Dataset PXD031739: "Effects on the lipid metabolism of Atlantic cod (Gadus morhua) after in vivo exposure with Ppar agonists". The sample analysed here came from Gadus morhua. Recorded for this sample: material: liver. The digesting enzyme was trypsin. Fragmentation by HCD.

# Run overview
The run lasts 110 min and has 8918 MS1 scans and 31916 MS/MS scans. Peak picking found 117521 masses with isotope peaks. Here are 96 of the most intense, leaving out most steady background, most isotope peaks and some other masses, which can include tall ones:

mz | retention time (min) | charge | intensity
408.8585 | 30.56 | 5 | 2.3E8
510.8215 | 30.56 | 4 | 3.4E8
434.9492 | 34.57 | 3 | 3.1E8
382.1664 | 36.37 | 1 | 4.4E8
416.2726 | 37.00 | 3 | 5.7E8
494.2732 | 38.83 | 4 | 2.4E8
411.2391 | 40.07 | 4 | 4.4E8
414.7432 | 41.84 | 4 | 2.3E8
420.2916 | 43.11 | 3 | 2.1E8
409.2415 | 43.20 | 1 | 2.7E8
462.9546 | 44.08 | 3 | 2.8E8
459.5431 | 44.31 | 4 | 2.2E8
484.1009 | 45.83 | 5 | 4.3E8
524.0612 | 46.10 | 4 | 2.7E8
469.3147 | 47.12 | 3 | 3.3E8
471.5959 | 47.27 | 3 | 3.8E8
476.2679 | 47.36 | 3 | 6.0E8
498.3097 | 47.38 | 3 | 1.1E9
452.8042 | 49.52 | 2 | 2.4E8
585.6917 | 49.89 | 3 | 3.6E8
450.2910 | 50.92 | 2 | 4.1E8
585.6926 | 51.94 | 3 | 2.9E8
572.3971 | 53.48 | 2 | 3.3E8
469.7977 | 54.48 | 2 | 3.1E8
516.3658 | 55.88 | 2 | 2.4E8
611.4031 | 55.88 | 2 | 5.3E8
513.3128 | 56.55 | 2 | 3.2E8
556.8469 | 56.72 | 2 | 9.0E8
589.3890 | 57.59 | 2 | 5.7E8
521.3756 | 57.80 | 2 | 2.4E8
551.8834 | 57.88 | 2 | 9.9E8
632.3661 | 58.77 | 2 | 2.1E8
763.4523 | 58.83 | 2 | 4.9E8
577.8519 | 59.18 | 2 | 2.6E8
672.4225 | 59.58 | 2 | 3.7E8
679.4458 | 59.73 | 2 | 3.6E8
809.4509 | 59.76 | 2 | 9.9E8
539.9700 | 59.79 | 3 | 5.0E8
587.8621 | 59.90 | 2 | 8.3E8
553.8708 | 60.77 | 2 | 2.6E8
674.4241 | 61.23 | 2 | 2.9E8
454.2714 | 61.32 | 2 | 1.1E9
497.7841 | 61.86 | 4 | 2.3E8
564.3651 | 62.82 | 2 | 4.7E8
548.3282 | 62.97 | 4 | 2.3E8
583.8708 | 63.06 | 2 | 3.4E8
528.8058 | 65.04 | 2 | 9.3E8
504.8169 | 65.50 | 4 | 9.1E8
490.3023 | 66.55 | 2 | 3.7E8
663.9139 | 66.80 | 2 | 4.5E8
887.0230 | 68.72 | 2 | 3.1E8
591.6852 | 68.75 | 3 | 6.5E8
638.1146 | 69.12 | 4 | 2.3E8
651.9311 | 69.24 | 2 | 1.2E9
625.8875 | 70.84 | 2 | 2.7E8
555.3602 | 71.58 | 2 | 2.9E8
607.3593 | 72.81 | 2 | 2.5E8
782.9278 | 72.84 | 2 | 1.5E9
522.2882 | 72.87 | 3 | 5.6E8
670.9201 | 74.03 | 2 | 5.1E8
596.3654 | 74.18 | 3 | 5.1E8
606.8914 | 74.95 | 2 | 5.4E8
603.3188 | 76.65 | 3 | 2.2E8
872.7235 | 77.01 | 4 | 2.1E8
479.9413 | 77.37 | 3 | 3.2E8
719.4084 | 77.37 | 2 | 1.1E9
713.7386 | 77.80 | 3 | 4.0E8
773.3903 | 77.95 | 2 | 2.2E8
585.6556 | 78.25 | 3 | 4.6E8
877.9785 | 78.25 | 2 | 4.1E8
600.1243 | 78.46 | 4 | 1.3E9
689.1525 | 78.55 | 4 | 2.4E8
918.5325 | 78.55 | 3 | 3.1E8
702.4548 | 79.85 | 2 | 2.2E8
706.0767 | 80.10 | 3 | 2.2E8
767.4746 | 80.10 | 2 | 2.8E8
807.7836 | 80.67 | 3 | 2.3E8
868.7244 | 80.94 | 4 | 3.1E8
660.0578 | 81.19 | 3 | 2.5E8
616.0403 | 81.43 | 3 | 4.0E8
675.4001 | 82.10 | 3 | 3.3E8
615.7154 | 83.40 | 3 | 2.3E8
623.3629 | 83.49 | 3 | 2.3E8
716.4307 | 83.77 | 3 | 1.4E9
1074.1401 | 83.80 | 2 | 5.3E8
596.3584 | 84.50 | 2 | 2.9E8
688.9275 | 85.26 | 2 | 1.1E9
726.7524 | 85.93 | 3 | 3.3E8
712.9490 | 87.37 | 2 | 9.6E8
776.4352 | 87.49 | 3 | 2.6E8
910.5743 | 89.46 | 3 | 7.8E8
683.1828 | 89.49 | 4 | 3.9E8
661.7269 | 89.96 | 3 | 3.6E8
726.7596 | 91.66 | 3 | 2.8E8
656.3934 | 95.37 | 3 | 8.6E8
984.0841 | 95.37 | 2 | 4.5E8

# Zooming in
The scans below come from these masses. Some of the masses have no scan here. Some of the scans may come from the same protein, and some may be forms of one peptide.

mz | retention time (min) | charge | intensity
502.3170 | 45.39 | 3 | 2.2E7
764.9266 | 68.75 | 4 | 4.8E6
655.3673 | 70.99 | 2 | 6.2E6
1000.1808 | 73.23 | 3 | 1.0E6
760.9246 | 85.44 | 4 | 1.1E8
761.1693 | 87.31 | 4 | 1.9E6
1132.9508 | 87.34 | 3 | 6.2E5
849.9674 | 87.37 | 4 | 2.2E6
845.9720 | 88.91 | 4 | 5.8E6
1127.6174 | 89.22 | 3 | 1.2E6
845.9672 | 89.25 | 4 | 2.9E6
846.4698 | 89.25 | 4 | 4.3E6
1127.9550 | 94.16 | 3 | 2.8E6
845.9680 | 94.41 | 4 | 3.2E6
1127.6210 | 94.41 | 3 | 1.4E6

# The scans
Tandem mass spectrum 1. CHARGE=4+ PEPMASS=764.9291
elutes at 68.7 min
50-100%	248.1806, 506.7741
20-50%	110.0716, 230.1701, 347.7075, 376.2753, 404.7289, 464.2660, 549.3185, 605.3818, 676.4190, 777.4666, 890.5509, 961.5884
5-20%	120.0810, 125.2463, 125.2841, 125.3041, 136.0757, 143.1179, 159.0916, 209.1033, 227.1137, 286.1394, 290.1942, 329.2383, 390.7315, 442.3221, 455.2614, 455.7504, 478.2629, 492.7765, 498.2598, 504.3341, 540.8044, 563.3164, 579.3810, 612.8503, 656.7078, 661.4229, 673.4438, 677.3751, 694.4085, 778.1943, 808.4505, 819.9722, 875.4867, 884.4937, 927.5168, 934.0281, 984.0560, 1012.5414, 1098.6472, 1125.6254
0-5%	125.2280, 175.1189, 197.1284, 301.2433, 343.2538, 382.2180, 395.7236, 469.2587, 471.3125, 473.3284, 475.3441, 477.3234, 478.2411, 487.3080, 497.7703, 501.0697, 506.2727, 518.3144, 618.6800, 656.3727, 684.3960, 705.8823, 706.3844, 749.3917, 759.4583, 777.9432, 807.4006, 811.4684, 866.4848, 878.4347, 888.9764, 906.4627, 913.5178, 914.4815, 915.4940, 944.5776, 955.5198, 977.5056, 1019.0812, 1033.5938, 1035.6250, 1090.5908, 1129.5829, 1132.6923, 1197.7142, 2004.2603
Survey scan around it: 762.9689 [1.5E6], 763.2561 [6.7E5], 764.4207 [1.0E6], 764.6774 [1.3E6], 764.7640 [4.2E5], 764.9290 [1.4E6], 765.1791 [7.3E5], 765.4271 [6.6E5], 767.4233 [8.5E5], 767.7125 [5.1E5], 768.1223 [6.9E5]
Top hit: [+229.1629]-VIHDNFGIVEGLM[+15.9949]STVHAITATQK[+229.1629] with an M+1 precursor
Chance of being right: 90%
Alternatives: nothing close
Matched peaks: 110.0716 -> Imm-H | 120.0810 -> Imm-F | 209.1033 -> int(HA) | 230.1701 -> cleaved tag | 286.1394 -> int(VEG) | 290.1942 -> b3(2+) | 301.2433 -> a1 | 329.2383 -> b1 | 347.7075 -> b4(2+) | 376.2753 -> y1 | 395.7236 -> b5-18(2+) | 404.7289 -> b5(2+) | 442.3221 -> b2 | 469.2587 -> b6-18(2+) | 478.2629 -> b6(2+) | 487.3080 -> y2-17 | 497.7703 -> b7-18(2+) | 498.2598 -> b7-17(2+) | 504.3341 -> y2 | 506.7741 -> b7(2+) | 563.3164 -> b8(2+) | 579.3810 -> b3 | 605.3818 -> y3 | 612.8503 -> b9(2+) | 676.4190 -> y4 | 677.3751 -> b10(2+) | 684.3960 -> y11-18(2+) | 694.4085 -> b4 | 705.8823 -> b11(2+) | 706.3844 -> b11(2+) 13C | 759.4583 -> y5-18 | 777.4666 -> y5 | 808.4505 -> b5 | 890.5509 -> y6 | 955.5198 -> b6 | 961.5884 -> y7 | 1012.5414 -> b7 | 1098.6472 -> y8 | 1125.6254 -> b8 | 1197.7142 -> y9

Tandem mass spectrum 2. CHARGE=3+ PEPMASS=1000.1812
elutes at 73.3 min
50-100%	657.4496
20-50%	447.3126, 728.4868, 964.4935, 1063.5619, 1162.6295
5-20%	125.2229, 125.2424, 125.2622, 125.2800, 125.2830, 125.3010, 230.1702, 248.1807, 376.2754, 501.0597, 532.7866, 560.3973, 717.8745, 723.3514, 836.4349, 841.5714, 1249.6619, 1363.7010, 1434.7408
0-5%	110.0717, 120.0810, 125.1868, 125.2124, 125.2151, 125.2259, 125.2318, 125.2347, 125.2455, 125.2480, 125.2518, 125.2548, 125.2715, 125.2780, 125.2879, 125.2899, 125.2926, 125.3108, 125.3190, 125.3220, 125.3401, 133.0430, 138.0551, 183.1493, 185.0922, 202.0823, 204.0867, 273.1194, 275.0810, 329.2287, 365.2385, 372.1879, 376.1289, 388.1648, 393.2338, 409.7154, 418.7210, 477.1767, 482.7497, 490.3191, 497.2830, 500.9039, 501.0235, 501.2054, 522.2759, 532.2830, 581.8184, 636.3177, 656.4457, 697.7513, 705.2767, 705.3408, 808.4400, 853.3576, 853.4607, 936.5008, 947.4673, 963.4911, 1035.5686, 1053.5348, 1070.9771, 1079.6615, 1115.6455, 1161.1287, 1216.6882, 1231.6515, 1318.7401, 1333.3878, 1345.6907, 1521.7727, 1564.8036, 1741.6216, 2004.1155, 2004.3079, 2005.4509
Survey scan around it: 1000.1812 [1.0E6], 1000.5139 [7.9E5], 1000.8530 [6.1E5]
Top hit: [+229.1629]-YENSLQVVSNASC[+57.0215]TTNC[+57.0215]LAPLAK[+229.1629]
Chance of being right: 99%
Alternatives: nothing close
Matched peaks: 133.0430 -> Imm-C(cam) | 202.0823 -> int(NS) | 230.1702 -> cleaved tag | 273.1194 -> int(SNA) | 275.0810 -> int(NC[+57.0215]) | 329.2287 -> y4(2+) | 365.2385 -> a1 | 372.1879 -> int(VSNA) | 376.1289 -> int(TNC[+57.0215]) | 376.2754 -> y1 | 388.1648 -> int(NC[+57.0215]L) | 393.2338 -> b1 | 447.3126 -> y2 | 477.1767 -> int(C[+57.0215]TTN) | 522.2759 -> b2 | 560.3973 -> y3 | 636.3177 -> b3 | 657.4496 -> y4 | 705.3408 -> b4-18 | 723.3514 -> b4 | 728.4868 -> y5 | 808.4400 -> a5 | 836.4349 -> b5 | 841.5714 -> y6 | 936.5008 -> a6 | 947.4673 -> b6-17 | 964.4935 -> b6 | 1035.5686 -> a7 | 1063.5619 -> b7 | 1115.6455 -> y8 | 1162.6295 -> b8 | 1216.6882 -> y9 | 1231.6515 -> b9-18 | 1249.6619 -> b9 | 1345.6907 -> b10-18 | 1363.7010 -> b10 | 1434.7408 -> b11 | 1521.7727 -> b12 | 1564.8036 -> y12

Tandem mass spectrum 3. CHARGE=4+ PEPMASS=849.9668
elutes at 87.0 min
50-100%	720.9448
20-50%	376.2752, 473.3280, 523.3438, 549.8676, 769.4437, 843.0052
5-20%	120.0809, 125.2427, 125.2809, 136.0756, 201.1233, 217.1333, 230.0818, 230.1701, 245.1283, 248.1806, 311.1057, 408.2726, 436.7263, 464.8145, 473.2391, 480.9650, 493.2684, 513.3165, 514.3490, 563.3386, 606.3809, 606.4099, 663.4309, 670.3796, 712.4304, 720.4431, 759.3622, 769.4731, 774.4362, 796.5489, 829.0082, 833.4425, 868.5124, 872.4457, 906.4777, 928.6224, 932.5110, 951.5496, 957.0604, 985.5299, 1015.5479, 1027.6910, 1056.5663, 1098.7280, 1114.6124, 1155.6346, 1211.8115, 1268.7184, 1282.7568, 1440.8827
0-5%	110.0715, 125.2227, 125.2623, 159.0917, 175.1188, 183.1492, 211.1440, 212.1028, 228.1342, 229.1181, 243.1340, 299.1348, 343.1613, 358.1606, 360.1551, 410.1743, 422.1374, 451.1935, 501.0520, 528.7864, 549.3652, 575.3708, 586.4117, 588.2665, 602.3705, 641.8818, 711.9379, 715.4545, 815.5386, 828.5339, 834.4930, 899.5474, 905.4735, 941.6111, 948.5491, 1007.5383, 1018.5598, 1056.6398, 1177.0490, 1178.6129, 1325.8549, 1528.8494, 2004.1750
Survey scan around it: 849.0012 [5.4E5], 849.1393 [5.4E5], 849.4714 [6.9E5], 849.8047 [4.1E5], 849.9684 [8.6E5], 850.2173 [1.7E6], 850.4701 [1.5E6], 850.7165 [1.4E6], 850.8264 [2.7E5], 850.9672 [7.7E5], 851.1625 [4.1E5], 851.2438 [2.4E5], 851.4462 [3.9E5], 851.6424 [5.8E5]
Top hit: [+229.1629]-K[+229.1629]VEIVAINDPFIDLEYM[+15.9949]VYM[+15.9949]FK[+229.1629]
Chance of being right: 99%
Alternatives: nothing close
Matched peaks: 120.0809 -> Imm-F | 136.0756 -> Imm-Y | 201.1233 -> int(VE-28) | 217.1333 -> int(PF-28) | 228.1342 -> int(IN) | 229.1181 -> int(VE) | 230.1701 -> cleaved tag | 243.1340 -> int(EI) | 245.1283 -> int(PF) | 311.1057 -> int(YM[+15.9949]) | 343.1613 -> int(IND) | 358.1606 -> int(DLE) | 360.1551 -> int(DPF) | 376.2752 -> y1 | 408.2726 -> b3(2+) | 410.1743 -> int(YM[+15.9949]V) | 464.8145 -> b4(2+) | 473.2391 -> int(DPFI) | 514.3490 -> b5(2+) | 523.3438 -> y2 | 549.8676 -> b6(2+) | 606.3809 -> y3-64 | 606.4099 -> b7(2+) | 663.4309 -> b8(2+) | 670.3796 -> y3 | 711.9379 -> b9-18(2+) | 712.4304 -> b9-17(2+) | 720.9448 -> b9(2+) | 769.4437 -> y4-64 | 769.4731 -> b10(2+) | 815.5386 -> b3 | 833.4425 -> y4 | 834.4930 -> b11-17(2+) | 843.0052 -> b11(2+) | 868.5124 -> y5-64 | 899.5474 -> b12(2+) | 928.6224 -> b4 | 932.5110 -> y5 | 948.5491 -> b13-17(2+) | 957.0604 -> b13(2+) | 1015.5479 -> y6-64 | 1027.6910 -> b5 | 1098.7280 -> b6 | 1178.6129 -> y7-64 | 1211.8115 -> b7 | 1325.8549 -> b8 | 1440.8827 -> b9
Another precursor seems to contribute: [+229.1629]-SFVPNMIGGASQADLAVLVISAR [z=3] - 175.1188 -> y1 | 563.3386 -> b3 | 774.4362 -> b5 | 828.5339 -> y8 | 905.4735 -> b6 | 941.6111 -> y9 | 1018.5598 -> b7 | 1056.6398 -> y10

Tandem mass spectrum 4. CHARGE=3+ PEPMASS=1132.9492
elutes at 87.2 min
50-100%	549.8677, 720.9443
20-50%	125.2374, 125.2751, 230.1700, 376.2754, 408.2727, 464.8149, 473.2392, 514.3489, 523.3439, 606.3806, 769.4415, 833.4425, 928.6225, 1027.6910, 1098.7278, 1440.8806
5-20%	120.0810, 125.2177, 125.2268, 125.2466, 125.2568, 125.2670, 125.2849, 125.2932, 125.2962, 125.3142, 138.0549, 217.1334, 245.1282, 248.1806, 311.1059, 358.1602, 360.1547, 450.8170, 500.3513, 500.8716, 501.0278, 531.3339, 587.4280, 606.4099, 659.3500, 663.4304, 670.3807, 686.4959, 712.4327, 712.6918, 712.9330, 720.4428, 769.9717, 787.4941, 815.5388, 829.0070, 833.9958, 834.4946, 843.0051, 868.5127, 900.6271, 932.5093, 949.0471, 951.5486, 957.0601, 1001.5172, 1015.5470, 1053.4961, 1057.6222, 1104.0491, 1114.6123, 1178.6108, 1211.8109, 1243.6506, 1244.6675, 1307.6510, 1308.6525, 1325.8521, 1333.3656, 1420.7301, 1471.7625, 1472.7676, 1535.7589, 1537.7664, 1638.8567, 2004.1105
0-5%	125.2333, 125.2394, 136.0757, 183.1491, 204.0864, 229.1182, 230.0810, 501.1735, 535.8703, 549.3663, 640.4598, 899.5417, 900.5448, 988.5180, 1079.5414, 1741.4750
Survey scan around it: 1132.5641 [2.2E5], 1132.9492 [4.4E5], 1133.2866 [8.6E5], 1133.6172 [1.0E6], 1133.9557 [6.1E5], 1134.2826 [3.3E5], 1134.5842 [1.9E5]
Same neutral mass as scan 3, at another charge and at about the same time. The peaks in common include scan 3's b11(2+), b12(2+), b13(2+), y1, y2, y3, y4 and y5.
Top hit: [+229.1629]-K[+229.1629]VEIVAINDPFIDLEYM[+15.9949]VYM[+15.9949]FK[+229.1629]
Chance of being right: 99%
Alternatives: nothing close
Matched peaks: 120.0810 -> Imm-F | 136.0757 -> Imm-Y | 217.1334 -> int(PF-28) | 229.1182 -> int(VE) | 230.1700 -> cleaved tag | 245.1282 -> int(PF) | 311.1059 -> int(YM[+15.9949]) | 358.1602 -> int(DLE) | 360.1547 -> int(DPF) | 376.2754 -> y1 | 408.2727 -> b3(2+) | 464.8149 -> b4(2+) | 473.2392 -> int(DPFI) | 514.3489 -> b5(2+) | 523.3439 -> y2 | 549.8677 -> b6(2+) | 587.4280 -> b1 | 606.3806 -> y3-64 | 606.4099 -> b7(2+) | 663.4304 -> b8(2+) | 670.3807 -> y3 | 686.4959 -> b2 | 712.4327 -> b9-17(2+) | 712.9330 -> b9-17(2+) 13C | 720.9443 -> b9(2+) | 769.4415 -> y4-64 | 815.5388 -> b3 | 833.4425 -> y4 | 833.9958 -> b11-18(2+) | 834.4946 -> b11-17(2+) | 843.0051 -> b11(2+) | 868.5127 -> y5-64 | 899.5417 -> b12(2+) | 900.6271 -> a4 | 928.6225 -> b4 | 932.5093 -> y5 | 957.0601 -> b13(2+) | 1015.5470 -> y6-64 | 1027.6910 -> b5 | 1079.5414 -> y6 | 1098.7278 -> b6 | 1178.6108 -> y7-64 | 1211.8109 -> b7 | 1307.6510 -> y8-64 | 1325.8521 -> b8 | 1420.7301 -> y9-64 | 1440.8806 -> b9 | 1535.7589 -> y10-64

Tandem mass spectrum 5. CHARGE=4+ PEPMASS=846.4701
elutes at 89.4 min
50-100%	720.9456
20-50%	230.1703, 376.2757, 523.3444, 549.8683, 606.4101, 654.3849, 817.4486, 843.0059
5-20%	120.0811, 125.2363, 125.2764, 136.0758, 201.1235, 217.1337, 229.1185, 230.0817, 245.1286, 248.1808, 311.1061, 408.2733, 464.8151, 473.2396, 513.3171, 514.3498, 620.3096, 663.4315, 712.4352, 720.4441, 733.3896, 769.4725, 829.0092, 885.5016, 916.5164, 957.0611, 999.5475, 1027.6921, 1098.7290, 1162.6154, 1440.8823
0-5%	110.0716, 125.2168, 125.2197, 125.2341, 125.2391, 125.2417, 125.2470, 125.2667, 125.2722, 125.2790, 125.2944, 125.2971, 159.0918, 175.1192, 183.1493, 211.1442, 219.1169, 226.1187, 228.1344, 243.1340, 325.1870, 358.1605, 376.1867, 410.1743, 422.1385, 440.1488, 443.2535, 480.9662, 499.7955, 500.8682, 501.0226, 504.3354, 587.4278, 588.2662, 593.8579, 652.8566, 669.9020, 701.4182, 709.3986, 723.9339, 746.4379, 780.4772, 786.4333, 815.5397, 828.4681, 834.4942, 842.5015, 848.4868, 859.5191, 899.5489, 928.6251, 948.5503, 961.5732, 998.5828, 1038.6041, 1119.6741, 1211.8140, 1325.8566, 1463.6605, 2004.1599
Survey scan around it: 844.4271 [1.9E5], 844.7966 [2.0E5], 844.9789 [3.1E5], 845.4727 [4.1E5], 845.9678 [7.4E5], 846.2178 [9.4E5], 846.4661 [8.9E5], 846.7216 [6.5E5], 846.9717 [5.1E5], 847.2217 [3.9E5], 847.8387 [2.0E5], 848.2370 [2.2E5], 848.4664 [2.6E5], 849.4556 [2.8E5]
Top hit: [+229.1629]-K[+229.1629]VEIVAINDPFIDLEYM[+15.9949]VYMFK[+229.1629] with an M+2 precursor
Chance of being right: 99%
Alternatives: nothing close
Matched peaks: 120.0811 -> Imm-F | 136.0758 -> Imm-Y | 201.1235 -> int(VE-28) | 217.1337 -> int(PF-28) | 228.1344 -> int(IN) | 229.1185 -> int(VE) | 230.1703 -> cleaved tag | 243.1340 -> int(EI) | 245.1286 -> int(PF) | 311.1061 -> int(YM[+15.9949]) | 358.1605 -> int(DLE) | 376.1867 -> int(FID) | 376.2757 -> y1 | 408.2733 -> b3(2+) | 410.1743 -> int(YM[+15.9949]V) | 422.1385 -> int(EYM[+15.9949]-18) | 440.1488 -> int(EYM[+15.9949]) | 464.8151 -> b4(2+) | 473.2396 -> int(DPFI) | 514.3498 -> b5(2+) | 523.3444 -> y2 | 549.8683 -> b6(2+) | 587.4278 -> b1 | 606.4101 -> b7(2+) | 654.3849 -> y3 | 663.4315 -> b8(2+) | 712.4352 -> b9-17(2+) | 720.9456 -> b9(2+) | 769.4725 -> b10(2+) | 815.5397 -> b3 | 817.4486 -> y4 | 834.4942 -> b11-17(2+) | 843.0059 -> b11(2+) | 899.5489 -> b12(2+) | 916.5164 -> y5 | 928.6251 -> b4 | 948.5503 -> b13-17(2+) | 957.0611 -> b13(2+) | 999.5475 -> y6-64 | 1027.6921 -> b5 | 1098.7290 -> b6 | 1162.6154 -> y7-64 | 1211.8140 -> b7 | 1325.8566 -> b8 | 1440.8823 -> b9

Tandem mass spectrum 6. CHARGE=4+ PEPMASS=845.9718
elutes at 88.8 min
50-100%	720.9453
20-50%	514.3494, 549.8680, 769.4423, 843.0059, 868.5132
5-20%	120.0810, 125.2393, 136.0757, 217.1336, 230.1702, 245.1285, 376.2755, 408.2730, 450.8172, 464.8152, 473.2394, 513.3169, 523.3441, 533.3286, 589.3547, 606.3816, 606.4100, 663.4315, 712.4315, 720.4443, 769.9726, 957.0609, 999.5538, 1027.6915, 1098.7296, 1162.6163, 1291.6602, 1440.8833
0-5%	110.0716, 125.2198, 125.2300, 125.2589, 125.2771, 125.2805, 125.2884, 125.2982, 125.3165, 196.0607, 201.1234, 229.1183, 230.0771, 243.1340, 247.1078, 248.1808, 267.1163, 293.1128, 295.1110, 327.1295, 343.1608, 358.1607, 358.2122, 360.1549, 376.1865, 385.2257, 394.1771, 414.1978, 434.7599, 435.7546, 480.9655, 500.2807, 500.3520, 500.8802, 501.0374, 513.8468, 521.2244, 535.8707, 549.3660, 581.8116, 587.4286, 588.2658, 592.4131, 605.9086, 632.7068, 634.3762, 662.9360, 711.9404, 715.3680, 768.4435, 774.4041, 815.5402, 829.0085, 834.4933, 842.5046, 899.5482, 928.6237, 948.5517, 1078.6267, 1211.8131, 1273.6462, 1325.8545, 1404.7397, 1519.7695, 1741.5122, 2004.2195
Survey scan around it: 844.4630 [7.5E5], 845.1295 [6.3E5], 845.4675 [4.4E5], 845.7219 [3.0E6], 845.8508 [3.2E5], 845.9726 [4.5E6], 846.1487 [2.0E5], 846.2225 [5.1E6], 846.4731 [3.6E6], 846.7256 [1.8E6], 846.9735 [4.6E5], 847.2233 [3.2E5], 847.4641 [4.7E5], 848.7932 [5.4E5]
Against scan 4, the neutral mass is about 15.97 Da lighter. Recurring here: scan 4's b8(2+), b9, b9(2+), b11(2+), b12(2+), b13(2+), y1 and y2.
Top hit: [+229.1629]-K[+229.1629]VEIVAINDPFIDLEYM[+15.9949]VYMFK[+229.1629]
Chance of being right: 60%
Alternatives: [+229.1629]-K[+229.1629]VEIVAINDPFIDLEYMVYM[+15.9949]FK[+229.1629] - 40%
The site of the modification is ambiguous.
Matched peaks (best match): 120.0810 -> Imm-F | 136.0757 -> Imm-Y | 201.1234 -> int(VE-28) | 217.1336 -> int(PF-28) | 229.1183 -> int(VE) | 230.0771 -> int(ND) | 230.1702 -> cleaved tag | 243.1340 -> int(EI) | 245.1285 -> int(PF) | 267.1163 -> int(YM-28) | 293.1128 -> int(EY) | 295.1110 -> int(YM) | 327.1295 -> int(NDP) | 343.1608 -> int(IND) | 358.1607 -> int(DLE) | 358.2122 -> int(PFI) | 360.1549 -> int(DPF) | 376.1865 -> int(FID) | 376.2755 -> y1 | 394.1771 -> int(VYM) | 408.2730 -> b3(2+) | 414.1978 -> int(AIND) | 464.8152 -> b4(2+) | 473.2394 -> int(DPFI) | 514.3494 -> b5(2+) | 521.2244 -> int(DLEY) | 523.3441 -> y2 | 549.8680 -> b6(2+) | 587.4286 -> b1 | 606.4100 -> b7(2+) | 663.4315 -> b8(2+) | 711.9404 -> b9-18(2+) | 712.4315 -> b9-17(2+) | 715.3680 -> int(PFIDLE) | 720.9453 -> b9(2+) | 815.5402 -> b3 | 834.4933 -> b11-17(2+) | 843.0059 -> b11(2+) | 899.5482 -> b12(2+) | 928.6237 -> b4 | 948.5517 -> b13-17(2+) | 957.0609 -> b13(2+) | 999.5538 -> y6-64 | 1027.6915 -> b5 | 1098.7296 -> b6 | 1162.6163 -> y7-64 | 1211.8131 -> b7 | 1291.6602 -> y8-64 | 1325.8545 -> b8 | 1404.7397 -> y9-64 | 1440.8833 -> b9 | 1519.7695 -> y10-64

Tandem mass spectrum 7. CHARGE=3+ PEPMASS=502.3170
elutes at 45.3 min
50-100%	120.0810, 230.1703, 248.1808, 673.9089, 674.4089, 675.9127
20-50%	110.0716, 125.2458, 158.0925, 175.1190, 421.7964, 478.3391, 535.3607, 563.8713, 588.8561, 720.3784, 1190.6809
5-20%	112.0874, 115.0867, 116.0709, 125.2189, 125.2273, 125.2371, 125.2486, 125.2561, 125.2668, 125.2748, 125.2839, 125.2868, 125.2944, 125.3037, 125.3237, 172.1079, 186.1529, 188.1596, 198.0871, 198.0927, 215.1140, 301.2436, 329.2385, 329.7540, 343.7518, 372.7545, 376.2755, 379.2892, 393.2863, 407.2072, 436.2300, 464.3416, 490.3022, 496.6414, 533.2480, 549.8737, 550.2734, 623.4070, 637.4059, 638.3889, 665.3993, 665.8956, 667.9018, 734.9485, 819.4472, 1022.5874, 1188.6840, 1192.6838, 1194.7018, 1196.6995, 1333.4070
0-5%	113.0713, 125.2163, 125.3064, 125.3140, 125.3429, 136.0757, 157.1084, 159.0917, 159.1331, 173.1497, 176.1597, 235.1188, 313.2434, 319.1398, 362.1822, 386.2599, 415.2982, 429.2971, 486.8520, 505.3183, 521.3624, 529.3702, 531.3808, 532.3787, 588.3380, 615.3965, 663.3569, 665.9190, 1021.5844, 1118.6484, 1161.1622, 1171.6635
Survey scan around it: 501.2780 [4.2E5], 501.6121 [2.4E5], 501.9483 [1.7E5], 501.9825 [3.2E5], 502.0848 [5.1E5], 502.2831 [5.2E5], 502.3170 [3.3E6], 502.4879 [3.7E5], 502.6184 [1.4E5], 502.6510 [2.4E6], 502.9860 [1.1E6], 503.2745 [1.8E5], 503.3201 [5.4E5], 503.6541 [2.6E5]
Top hit: [+229.1629]-VK[+229.1629]VGINGFGR
Chance of being right: 99%
Alternatives: nothing close
Matched peaks: 112.0874 -> Imm-R-17 | 120.0810 -> Imm-F | 157.1084 -> y1-18 | 158.0925 -> y1-17 | 175.1190 -> y1 | 215.1140 -> y2-17 | 230.1703 -> cleaved tag | 301.2436 -> a1 | 319.1398 -> int(NGF) | 329.2385 -> b1 | 343.7518 -> b2(2+) | 362.1822 -> y3-17 | 393.2863 -> b3(2+) | 421.7964 -> b4(2+) | 436.2300 -> y4 | 478.3391 -> b5(2+) | 496.6414 -> p-17(3+) | 533.2480 -> y5-17 | 535.3607 -> b6(2+) | 550.2734 -> y5 | 563.8713 -> b7(2+) | 588.8561 -> y9(2+) | 637.4059 -> b8(2+) | 663.3569 -> y6 | 665.9190 -> b9(2+) | 720.3784 -> y7 | 819.4472 -> y8

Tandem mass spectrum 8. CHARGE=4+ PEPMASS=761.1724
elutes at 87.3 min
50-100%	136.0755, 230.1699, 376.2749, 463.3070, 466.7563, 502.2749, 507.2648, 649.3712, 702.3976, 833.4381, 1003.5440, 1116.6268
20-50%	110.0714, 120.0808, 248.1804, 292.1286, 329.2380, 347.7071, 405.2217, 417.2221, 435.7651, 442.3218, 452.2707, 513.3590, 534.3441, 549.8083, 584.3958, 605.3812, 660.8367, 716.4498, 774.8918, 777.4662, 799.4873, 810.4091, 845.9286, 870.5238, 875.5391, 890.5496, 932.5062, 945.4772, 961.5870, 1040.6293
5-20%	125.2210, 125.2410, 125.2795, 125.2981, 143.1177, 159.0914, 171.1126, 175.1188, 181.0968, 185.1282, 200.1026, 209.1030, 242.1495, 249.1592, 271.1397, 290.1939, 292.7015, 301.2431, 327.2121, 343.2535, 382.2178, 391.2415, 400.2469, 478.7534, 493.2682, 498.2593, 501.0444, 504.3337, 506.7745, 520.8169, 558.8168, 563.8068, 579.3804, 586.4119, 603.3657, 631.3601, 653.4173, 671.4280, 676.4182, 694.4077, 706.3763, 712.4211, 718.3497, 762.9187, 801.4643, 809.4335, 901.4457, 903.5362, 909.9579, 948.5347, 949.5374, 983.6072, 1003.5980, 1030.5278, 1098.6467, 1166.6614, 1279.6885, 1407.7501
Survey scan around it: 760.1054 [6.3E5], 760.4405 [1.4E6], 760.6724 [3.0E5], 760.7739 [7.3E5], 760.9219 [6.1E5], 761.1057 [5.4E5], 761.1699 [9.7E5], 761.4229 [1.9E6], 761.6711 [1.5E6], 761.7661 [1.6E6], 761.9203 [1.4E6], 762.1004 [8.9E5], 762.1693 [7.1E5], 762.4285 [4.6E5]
Top hit: [+229.1629]-VIHDN[+0.9840]FGIVEGLMSTVHAITATQK[+229.1629] with an M+1 precursor
Chance of being right: 90%
Alternatives: nothing close
Matched peaks: 110.0714 -> Imm-H | 120.0808 -> Imm-F | 230.1699 -> cleaved tag | 290.1939 -> b3(2+) | 301.2431 -> a1 | 329.2380 -> b1 | 347.7071 -> b4(2+) | 376.2749 -> y1 | 405.2217 -> b5(2+) | 442.3218 -> b2 | 478.7534 -> b6(2+) | 498.2593 -> b7-18(2+) | 504.3337 -> y2 | 507.2648 -> b7(2+) | 563.8068 -> b8(2+) | 579.3804 -> b3 | 605.3812 -> y3 | 676.4182 -> y4 | 694.4077 -> b4 | 706.3763 -> b11(2+) | 762.9187 -> b12(2+) | 777.4662 -> y5 | 809.4335 -> b5 | 890.5496 -> y6 | 961.5870 -> y7 | 1098.6467 -> y8

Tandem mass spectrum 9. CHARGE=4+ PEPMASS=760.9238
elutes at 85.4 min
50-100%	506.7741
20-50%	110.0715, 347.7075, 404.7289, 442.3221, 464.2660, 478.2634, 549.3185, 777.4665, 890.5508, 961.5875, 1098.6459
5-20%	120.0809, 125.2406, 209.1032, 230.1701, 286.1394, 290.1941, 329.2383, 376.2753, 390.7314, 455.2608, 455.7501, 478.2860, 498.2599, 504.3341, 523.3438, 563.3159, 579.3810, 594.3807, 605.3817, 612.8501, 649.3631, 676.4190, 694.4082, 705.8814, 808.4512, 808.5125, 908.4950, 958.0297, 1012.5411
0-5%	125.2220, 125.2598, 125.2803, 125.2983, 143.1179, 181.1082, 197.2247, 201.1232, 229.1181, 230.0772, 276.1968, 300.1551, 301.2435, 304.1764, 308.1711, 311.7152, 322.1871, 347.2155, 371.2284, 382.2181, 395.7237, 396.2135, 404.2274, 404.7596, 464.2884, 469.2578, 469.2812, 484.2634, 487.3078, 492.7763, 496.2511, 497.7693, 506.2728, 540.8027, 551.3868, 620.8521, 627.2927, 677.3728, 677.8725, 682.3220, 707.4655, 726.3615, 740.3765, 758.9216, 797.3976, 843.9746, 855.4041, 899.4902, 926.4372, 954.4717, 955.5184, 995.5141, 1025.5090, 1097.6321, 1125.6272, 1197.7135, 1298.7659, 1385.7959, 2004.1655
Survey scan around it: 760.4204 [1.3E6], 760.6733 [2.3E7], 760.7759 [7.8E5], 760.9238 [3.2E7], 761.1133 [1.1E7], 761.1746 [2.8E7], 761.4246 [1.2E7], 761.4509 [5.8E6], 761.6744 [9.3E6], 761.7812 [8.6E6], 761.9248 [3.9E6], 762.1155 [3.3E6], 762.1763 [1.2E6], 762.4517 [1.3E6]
Top hit: [+229.1629]-VIHDNFGIVEGLMSTVHAITATQK[+229.1629] with an M+1 precursor
Chance of being right: 99%
Alternatives: nothing close
Matched peaks: 110.0715 -> Imm-H | 120.0809 -> Imm-F | 181.1082 -> int(HA-28) | 201.1232 -> int(TV) | 209.1032 -> int(HA) | 229.1181 -> int(VE) | 230.0772 -> int(DN) | 230.1701 -> cleaved tag | 286.1394 -> int(VEG) | 290.1941 -> b3(2+) | 300.1551 -> int(EGL) | 301.2435 -> a1 | 308.1711 -> int(VHA) | 322.1871 -> int(HAI) | 329.2383 -> b1 | 347.7075 -> b4(2+) | 376.2753 -> y1 | 395.7237 -> b5-18(2+) | 396.2135 -> b5-17(2+) | 404.7289 -> b5(2+) | 442.3221 -> b2 | 469.2578 -> b6-18(2+) | 478.2634 -> b6(2+) | 487.3078 -> y2-17 | 497.7693 -> b7-18(2+) | 498.2599 -> b7-17(2+) | 504.3341 -> y2 | 506.7741 -> b7(2+) | 551.3868 -> a3 | 563.3159 -> b8(2+) | 579.3810 -> b3 | 605.3817 -> y3 | 612.8501 -> b9(2+) | 676.4190 -> y4 | 677.3728 -> b10(2+) | 677.8725 -> b10(2+) 13C | 694.4082 -> b4 | 705.8814 -> b11(2+) | 758.9216 -> y12(2+) | 777.4665 -> y5 | 808.4512 -> b5 | 843.9746 -> y14(2+) | 890.5508 -> y6 | 899.4902 -> y15-18(2+) | 908.4950 -> y15(2+) | 955.5184 -> b6 | 958.0297 -> y16(2+) | 961.5875 -> y7 | 995.5141 -> b7-17 | 1012.5411 -> b7 | 1097.6321 -> a8 | 1098.6459 -> y8 | 1125.6272 -> b8 | 1197.7135 -> y9 | 1298.7659 -> y10 | 1385.7959 -> y11

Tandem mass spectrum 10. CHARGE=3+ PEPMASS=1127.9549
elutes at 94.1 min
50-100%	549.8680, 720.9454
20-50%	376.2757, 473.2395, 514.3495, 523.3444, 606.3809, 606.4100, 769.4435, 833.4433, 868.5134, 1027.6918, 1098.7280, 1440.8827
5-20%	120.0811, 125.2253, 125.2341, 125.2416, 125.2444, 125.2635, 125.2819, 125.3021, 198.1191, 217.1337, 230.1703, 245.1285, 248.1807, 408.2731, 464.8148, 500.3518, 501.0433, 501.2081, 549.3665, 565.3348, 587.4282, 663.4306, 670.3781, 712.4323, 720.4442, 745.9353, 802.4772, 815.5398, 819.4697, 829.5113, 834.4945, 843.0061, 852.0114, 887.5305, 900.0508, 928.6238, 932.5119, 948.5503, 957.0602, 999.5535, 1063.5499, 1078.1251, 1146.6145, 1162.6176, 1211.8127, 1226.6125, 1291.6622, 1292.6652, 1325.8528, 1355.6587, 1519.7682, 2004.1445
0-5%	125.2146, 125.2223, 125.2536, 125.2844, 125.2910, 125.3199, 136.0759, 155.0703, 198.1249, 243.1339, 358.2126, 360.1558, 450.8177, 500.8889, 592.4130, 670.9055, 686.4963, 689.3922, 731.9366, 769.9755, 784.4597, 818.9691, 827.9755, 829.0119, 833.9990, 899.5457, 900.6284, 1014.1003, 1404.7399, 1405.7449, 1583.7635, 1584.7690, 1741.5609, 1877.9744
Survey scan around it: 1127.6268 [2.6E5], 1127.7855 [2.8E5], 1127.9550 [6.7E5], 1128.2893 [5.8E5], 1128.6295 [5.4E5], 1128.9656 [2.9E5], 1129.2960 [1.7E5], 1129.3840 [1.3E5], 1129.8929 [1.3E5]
Top hit: [+229.1629]-K[+229.1629]VEIVAINDPFIDLEYMVYM[+15.9949]FK[+229.1629] with an M+1 precursor
Chance of being right: 99%
Alternatives: nothing close
Matched peaks: 120.0811 -> Imm-F | 136.0759 -> Imm-Y | 217.1337 -> int(PF-28) | 230.1703 -> cleaved tag | 243.1339 -> int(EI) | 245.1285 -> int(PF) | 358.2126 -> int(PFI) | 360.1558 -> int(DPF) | 376.2757 -> y1 | 408.2731 -> b3(2+) | 464.8148 -> b4(2+) | 473.2395 -> int(DPFI) | 514.3495 -> b5(2+) | 523.3444 -> y2 | 549.8680 -> b6(2+) | 587.4282 -> b1 | 606.3809 -> y3-64 | 606.4100 -> b7(2+) | 663.4306 -> b8(2+) | 670.3781 -> y3 | 686.4963 -> b2 | 712.4323 -> b9-17(2+) | 720.9454 -> b9(2+) | 769.4435 -> y4-64 | 815.5398 -> b3 | 833.4433 -> y4 | 833.9990 -> b11-18(2+) | 834.4945 -> b11-17(2+) | 843.0061 -> b11(2+) | 868.5134 -> y5-64 | 899.5457 -> b12(2+) | 900.0508 -> b12(2+) 13C | 900.6284 -> a4 | 928.6238 -> b4 | 932.5119 -> y5 | 948.5503 -> b13-17(2+) | 957.0602 -> b13(2+) | 999.5535 -> y6-64 | 1027.6918 -> b5 | 1063.5499 -> y6 | 1078.1251 -> b15(2+) | 1098.7280 -> b6 | 1162.6176 -> y7-64 | 1211.8127 -> b7 | 1226.6125 -> y7 | 1291.6622 -> y8-64 | 1292.6652 -> y8-64 13C | 1325.8528 -> b8 | 1355.6587 -> y8 | 1404.7399 -> y9-64 | 1405.7449 -> y9-64 13C | 1440.8827 -> b9 | 1519.7682 -> y10-64 | 1583.7635 -> y10 | 1584.7690 -> y10 13C

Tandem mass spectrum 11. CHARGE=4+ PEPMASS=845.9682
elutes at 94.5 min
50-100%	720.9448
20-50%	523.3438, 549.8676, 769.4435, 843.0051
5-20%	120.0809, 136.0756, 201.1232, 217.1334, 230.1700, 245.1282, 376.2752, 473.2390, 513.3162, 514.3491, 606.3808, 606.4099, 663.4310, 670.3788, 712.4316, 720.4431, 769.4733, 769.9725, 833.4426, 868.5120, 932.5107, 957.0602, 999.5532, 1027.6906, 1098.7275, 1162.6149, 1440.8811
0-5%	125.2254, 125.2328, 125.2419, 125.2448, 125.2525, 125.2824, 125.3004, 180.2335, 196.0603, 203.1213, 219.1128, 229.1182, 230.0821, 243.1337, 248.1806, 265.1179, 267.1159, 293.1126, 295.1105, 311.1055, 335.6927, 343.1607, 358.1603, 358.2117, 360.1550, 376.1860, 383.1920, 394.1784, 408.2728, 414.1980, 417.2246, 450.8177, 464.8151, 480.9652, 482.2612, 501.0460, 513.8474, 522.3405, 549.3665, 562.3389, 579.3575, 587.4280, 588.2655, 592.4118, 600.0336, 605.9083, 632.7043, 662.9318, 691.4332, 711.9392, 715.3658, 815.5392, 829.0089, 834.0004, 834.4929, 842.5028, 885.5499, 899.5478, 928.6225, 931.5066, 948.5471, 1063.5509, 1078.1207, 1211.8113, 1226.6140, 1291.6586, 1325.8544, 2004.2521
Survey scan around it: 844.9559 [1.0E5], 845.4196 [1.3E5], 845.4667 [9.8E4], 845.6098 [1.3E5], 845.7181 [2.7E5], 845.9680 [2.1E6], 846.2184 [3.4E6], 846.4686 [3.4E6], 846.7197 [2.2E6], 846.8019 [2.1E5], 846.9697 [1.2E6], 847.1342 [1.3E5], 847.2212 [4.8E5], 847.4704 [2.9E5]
Compared with scan 4, the neutral mass is about 15.98 Da lighter. The peaks in common include scan 4's b11(2+), b12(2+), b13(2+), y1, y2, y3, y4 and y5. Moved by the same mass: scan 4's y6 to 1063.5509.
Top hit: [+229.1629]-K[+229.1629]VEIVAINDPFIDLEYMVYM[+15.9949]FK[+229.1629]
Chance of being right: 99%
Alternatives: nothing close
Matched peaks: 120.0809 -> Imm-F | 136.0756 -> Imm-Y | 201.1232 -> int(VE-28) | 217.1334 -> int(PF-28) | 229.1182 -> int(VE) | 230.1700 -> cleaved tag | 243.1337 -> int(EI) | 245.1282 -> int(PF) | 265.1179 -> int(EY-28) | 267.1159 -> int(YM-28) | 293.1126 -> int(EY) | 295.1105 -> int(YM) | 311.1055 -> int(YM[+15.9949]) | 335.6927 -> y3(2+) | 343.1607 -> int(IND) | 358.1603 -> int(DLE) | 358.2117 -> int(PFI) | 360.1550 -> int(DPF) | 376.1860 -> int(FID) | 376.2752 -> y1 | 394.1784 -> int(YMV) | 408.2728 -> b3(2+) | 414.1980 -> int(AIND) | 417.2246 -> y4(2+) | 464.8151 -> b4(2+) | 473.2390 -> int(DPFI) | 514.3491 -> b5(2+) | 523.3438 -> y2 | 549.8676 -> b6(2+) | 587.4280 -> b1 | 606.3808 -> y3-64 | 606.4099 -> b7(2+) | 663.4310 -> b8(2+) | 670.3788 -> y3 | 711.9392 -> b9-18(2+) | 712.4316 -> b9-17(2+) | 715.3658 -> int(PFIDLE) | 720.9448 -> b9(2+) | 769.4435 -> y4-64 | 769.4733 -> b10(2+) | 769.9725 -> b10(2+) 13C | 815.5392 -> b3 | 833.4426 -> y4 | 834.0004 -> b11-18(2+) | 834.4929 -> b11-17(2+) | 843.0051 -> b11(2+) | 868.5120 -> y5-64 | 899.5478 -> b12(2+) | 928.6225 -> b4 | 932.5107 -> y5 | 948.5471 -> b13-17(2+) | 957.0602 -> b13(2+) | 999.5532 -> y6-64 | 1027.6906 -> b5 | 1063.5509 -> y6 | 1078.1207 -> b15(2+) | 1098.7275 -> b6 | 1162.6149 -> y7-64 | 1211.8113 -> b7 | 1226.6140 -> y7 | 1291.6586 -> y8-64 | 1325.8544 -> b8 | 1440.8811 -> b9

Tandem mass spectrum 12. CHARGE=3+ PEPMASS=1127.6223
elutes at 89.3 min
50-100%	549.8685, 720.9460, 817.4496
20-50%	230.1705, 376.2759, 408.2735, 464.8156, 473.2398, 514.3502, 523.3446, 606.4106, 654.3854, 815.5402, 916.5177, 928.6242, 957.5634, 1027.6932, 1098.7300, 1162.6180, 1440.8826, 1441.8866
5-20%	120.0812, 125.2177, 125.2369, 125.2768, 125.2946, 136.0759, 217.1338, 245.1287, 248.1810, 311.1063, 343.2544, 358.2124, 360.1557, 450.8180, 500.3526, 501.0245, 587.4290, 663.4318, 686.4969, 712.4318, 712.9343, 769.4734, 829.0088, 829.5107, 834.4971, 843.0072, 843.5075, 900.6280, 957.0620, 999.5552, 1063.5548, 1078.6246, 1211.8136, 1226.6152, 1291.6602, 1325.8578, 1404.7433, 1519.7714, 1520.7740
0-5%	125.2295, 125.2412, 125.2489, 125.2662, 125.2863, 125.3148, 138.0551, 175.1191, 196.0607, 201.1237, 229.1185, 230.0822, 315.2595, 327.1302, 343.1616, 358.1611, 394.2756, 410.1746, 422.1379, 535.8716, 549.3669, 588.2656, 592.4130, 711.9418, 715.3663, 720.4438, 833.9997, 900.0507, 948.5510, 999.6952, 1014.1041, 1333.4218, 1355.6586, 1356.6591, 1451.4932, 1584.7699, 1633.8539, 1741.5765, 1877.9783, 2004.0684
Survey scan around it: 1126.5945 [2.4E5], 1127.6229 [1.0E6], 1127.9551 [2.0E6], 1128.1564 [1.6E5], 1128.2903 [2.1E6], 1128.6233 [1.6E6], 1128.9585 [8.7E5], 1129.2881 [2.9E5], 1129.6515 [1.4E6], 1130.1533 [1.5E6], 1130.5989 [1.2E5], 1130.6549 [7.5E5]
The same neutral mass as scan 11, in a different charge state, but 5 min earlier. A modification may sit on another residue here, which would move the fragments between the two sites. Recurring here: scan 11's b9(2+), b10(2+), b11(2+), b13(2+), y1, y2, y6 and y7.
Top hit: [+229.1629]-K[+229.1629]VEIVAINDPFIDLEYM[+15.9949]VYMFK[+229.1629]
Chance of being right: 99%
Alternatives: nothing close
Matched peaks: 120.0812 -> Imm-F | 136.0759 -> Imm-Y | 201.1237 -> int(VE-28) | 217.1338 -> int(PF-28) | 229.1185 -> int(VE) | 230.1705 -> cleaved tag | 245.1287 -> int(PF) | 311.1063 -> int(YM[+15.9949]) | 327.1302 -> int(NDP) | 343.1616 -> int(IND) | 358.1611 -> int(DLE) | 358.2124 -> int(PFI) | 360.1557 -> int(DPF) | 376.2759 -> y1 | 408.2735 -> b3(2+) | 410.1746 -> int(YM[+15.9949]V) | 464.8156 -> b4(2+) | 473.2398 -> int(DPFI) | 514.3502 -> b5(2+) | 523.3446 -> y2 | 549.8685 -> b6(2+) | 587.4290 -> b1 | 606.4106 -> b7(2+) | 654.3854 -> y3 | 663.4318 -> b8(2+) | 686.4969 -> b2 | 711.9418 -> b9-18(2+) | 712.4318 -> b9-17(2+) | 712.9343 -> b9-17(2+) 13C | 715.3663 -> int(PFIDLE) | 720.9460 -> b9(2+) | 769.4734 -> b10(2+) | 815.5402 -> b3 | 817.4496 -> y4 | 833.9997 -> b11-18(2+) | 834.4971 -> b11-17(2+) | 843.0072 -> b11(2+) | 843.5075 -> b11(2+) 13C | 900.6280 -> a4 | 916.5177 -> y5 | 928.6242 -> b4 | 948.5510 -> b13-17(2+) | 957.0620 -> b13(2+) | 957.5634 -> b13(2+) 13C | 999.5552 -> y6-64 | 999.6952 -> a5 | 1027.6932 -> b5 | 1063.5548 -> y6 | 1098.7300 -> b6 | 1162.6180 -> y7-64 | 1211.8136 -> b7 | 1226.6152 -> y7 | 1291.6602 -> y8-64 | 1325.8578 -> b8 | 1355.6586 -> y8 | 1356.6591 -> y8 13C | 1404.7433 -> y9-64 | 1440.8826 -> b9 | 1441.8866 -> b9 13C | 1519.7714 -> y10-64 | 1520.7740 -> y10-64 13C

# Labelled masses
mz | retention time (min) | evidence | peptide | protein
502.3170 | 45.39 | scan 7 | [+229.1629]-VK[+229.1629]VGINGFGR | gapdh
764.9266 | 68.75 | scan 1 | [+229.1629]-VIHDNFGIVEGLM[+15.9949]STVHAITATQK[+229.1629] with an M+1 precursor | gapdh
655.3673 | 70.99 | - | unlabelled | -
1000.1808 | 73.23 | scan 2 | [+229.1629]-YENSLQVVSNASC[+57.0215]TTNC[+57.0215]LAPLAK[+229.1629] | gapdh
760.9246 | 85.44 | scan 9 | [+229.1629]-VIHDNFGIVEGLMSTVHAITATQK[+229.1629] with an M+1 precursor | gapdh
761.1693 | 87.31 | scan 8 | [+229.1629]-VIHDN[+0.9840]FGIVEGLMSTVHAITATQK[+229.1629] with an M+1 precursor | gapdh
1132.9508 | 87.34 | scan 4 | [+229.1629]-K[+229.1629]VEIVAINDPFIDLEYM[+15.9949]VYM[+15.9949]FK[+229.1629] | gapdh
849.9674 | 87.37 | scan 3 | [+229.1629]-K[+229.1629]VEIVAINDPFIDLEYM[+15.9949]VYM[+15.9949]FK[+229.1629] | gapdh
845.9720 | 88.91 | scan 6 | [+229.1629]-K[+229.1629]VEIVAINDPFIDLEYM[+15.9949]VYMFK[+229.1629] (site uncertain) | gapdh
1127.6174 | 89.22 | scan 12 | [+229.1629]-K[+229.1629]VEIVAINDPFIDLEYM[+15.9949]VYMFK[+229.1629] | gapdh
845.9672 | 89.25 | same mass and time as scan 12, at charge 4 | [+229.1629]-K[+229.1629]VEIVAINDPFIDLEYM[+15.9949]VYMFK[+229.1629] | gapdh
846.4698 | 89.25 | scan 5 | [+229.1629]-K[+229.1629]VEIVAINDPFIDLEYM[+15.9949]VYMFK[+229.1629] with an M+2 precursor | gapdh
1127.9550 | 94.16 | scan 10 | [+229.1629]-K[+229.1629]VEIVAINDPFIDLEYMVYM[+15.9949]FK[+229.1629] with an M+1 precursor | gapdh
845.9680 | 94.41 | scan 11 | [+229.1629]-K[+229.1629]VEIVAINDPFIDLEYMVYM[+15.9949]FK[+229.1629] | gapdh
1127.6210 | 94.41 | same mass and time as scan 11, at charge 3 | [+229.1629]-K[+229.1629]VEIVAINDPFIDLEYMVYM[+15.9949]FK[+229.1629] | gapdh

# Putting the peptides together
- Scans 1, 2, 3, 4, 5, 6, 7, 8, 9, 10, 11 and 12: 4 peptides of Glyceraldehyde-3-phosphate dehydrogenase (gapdh, Q8AWX8). These scans cover residues 2-11, 25-46 and 138-184 of its 333 residues.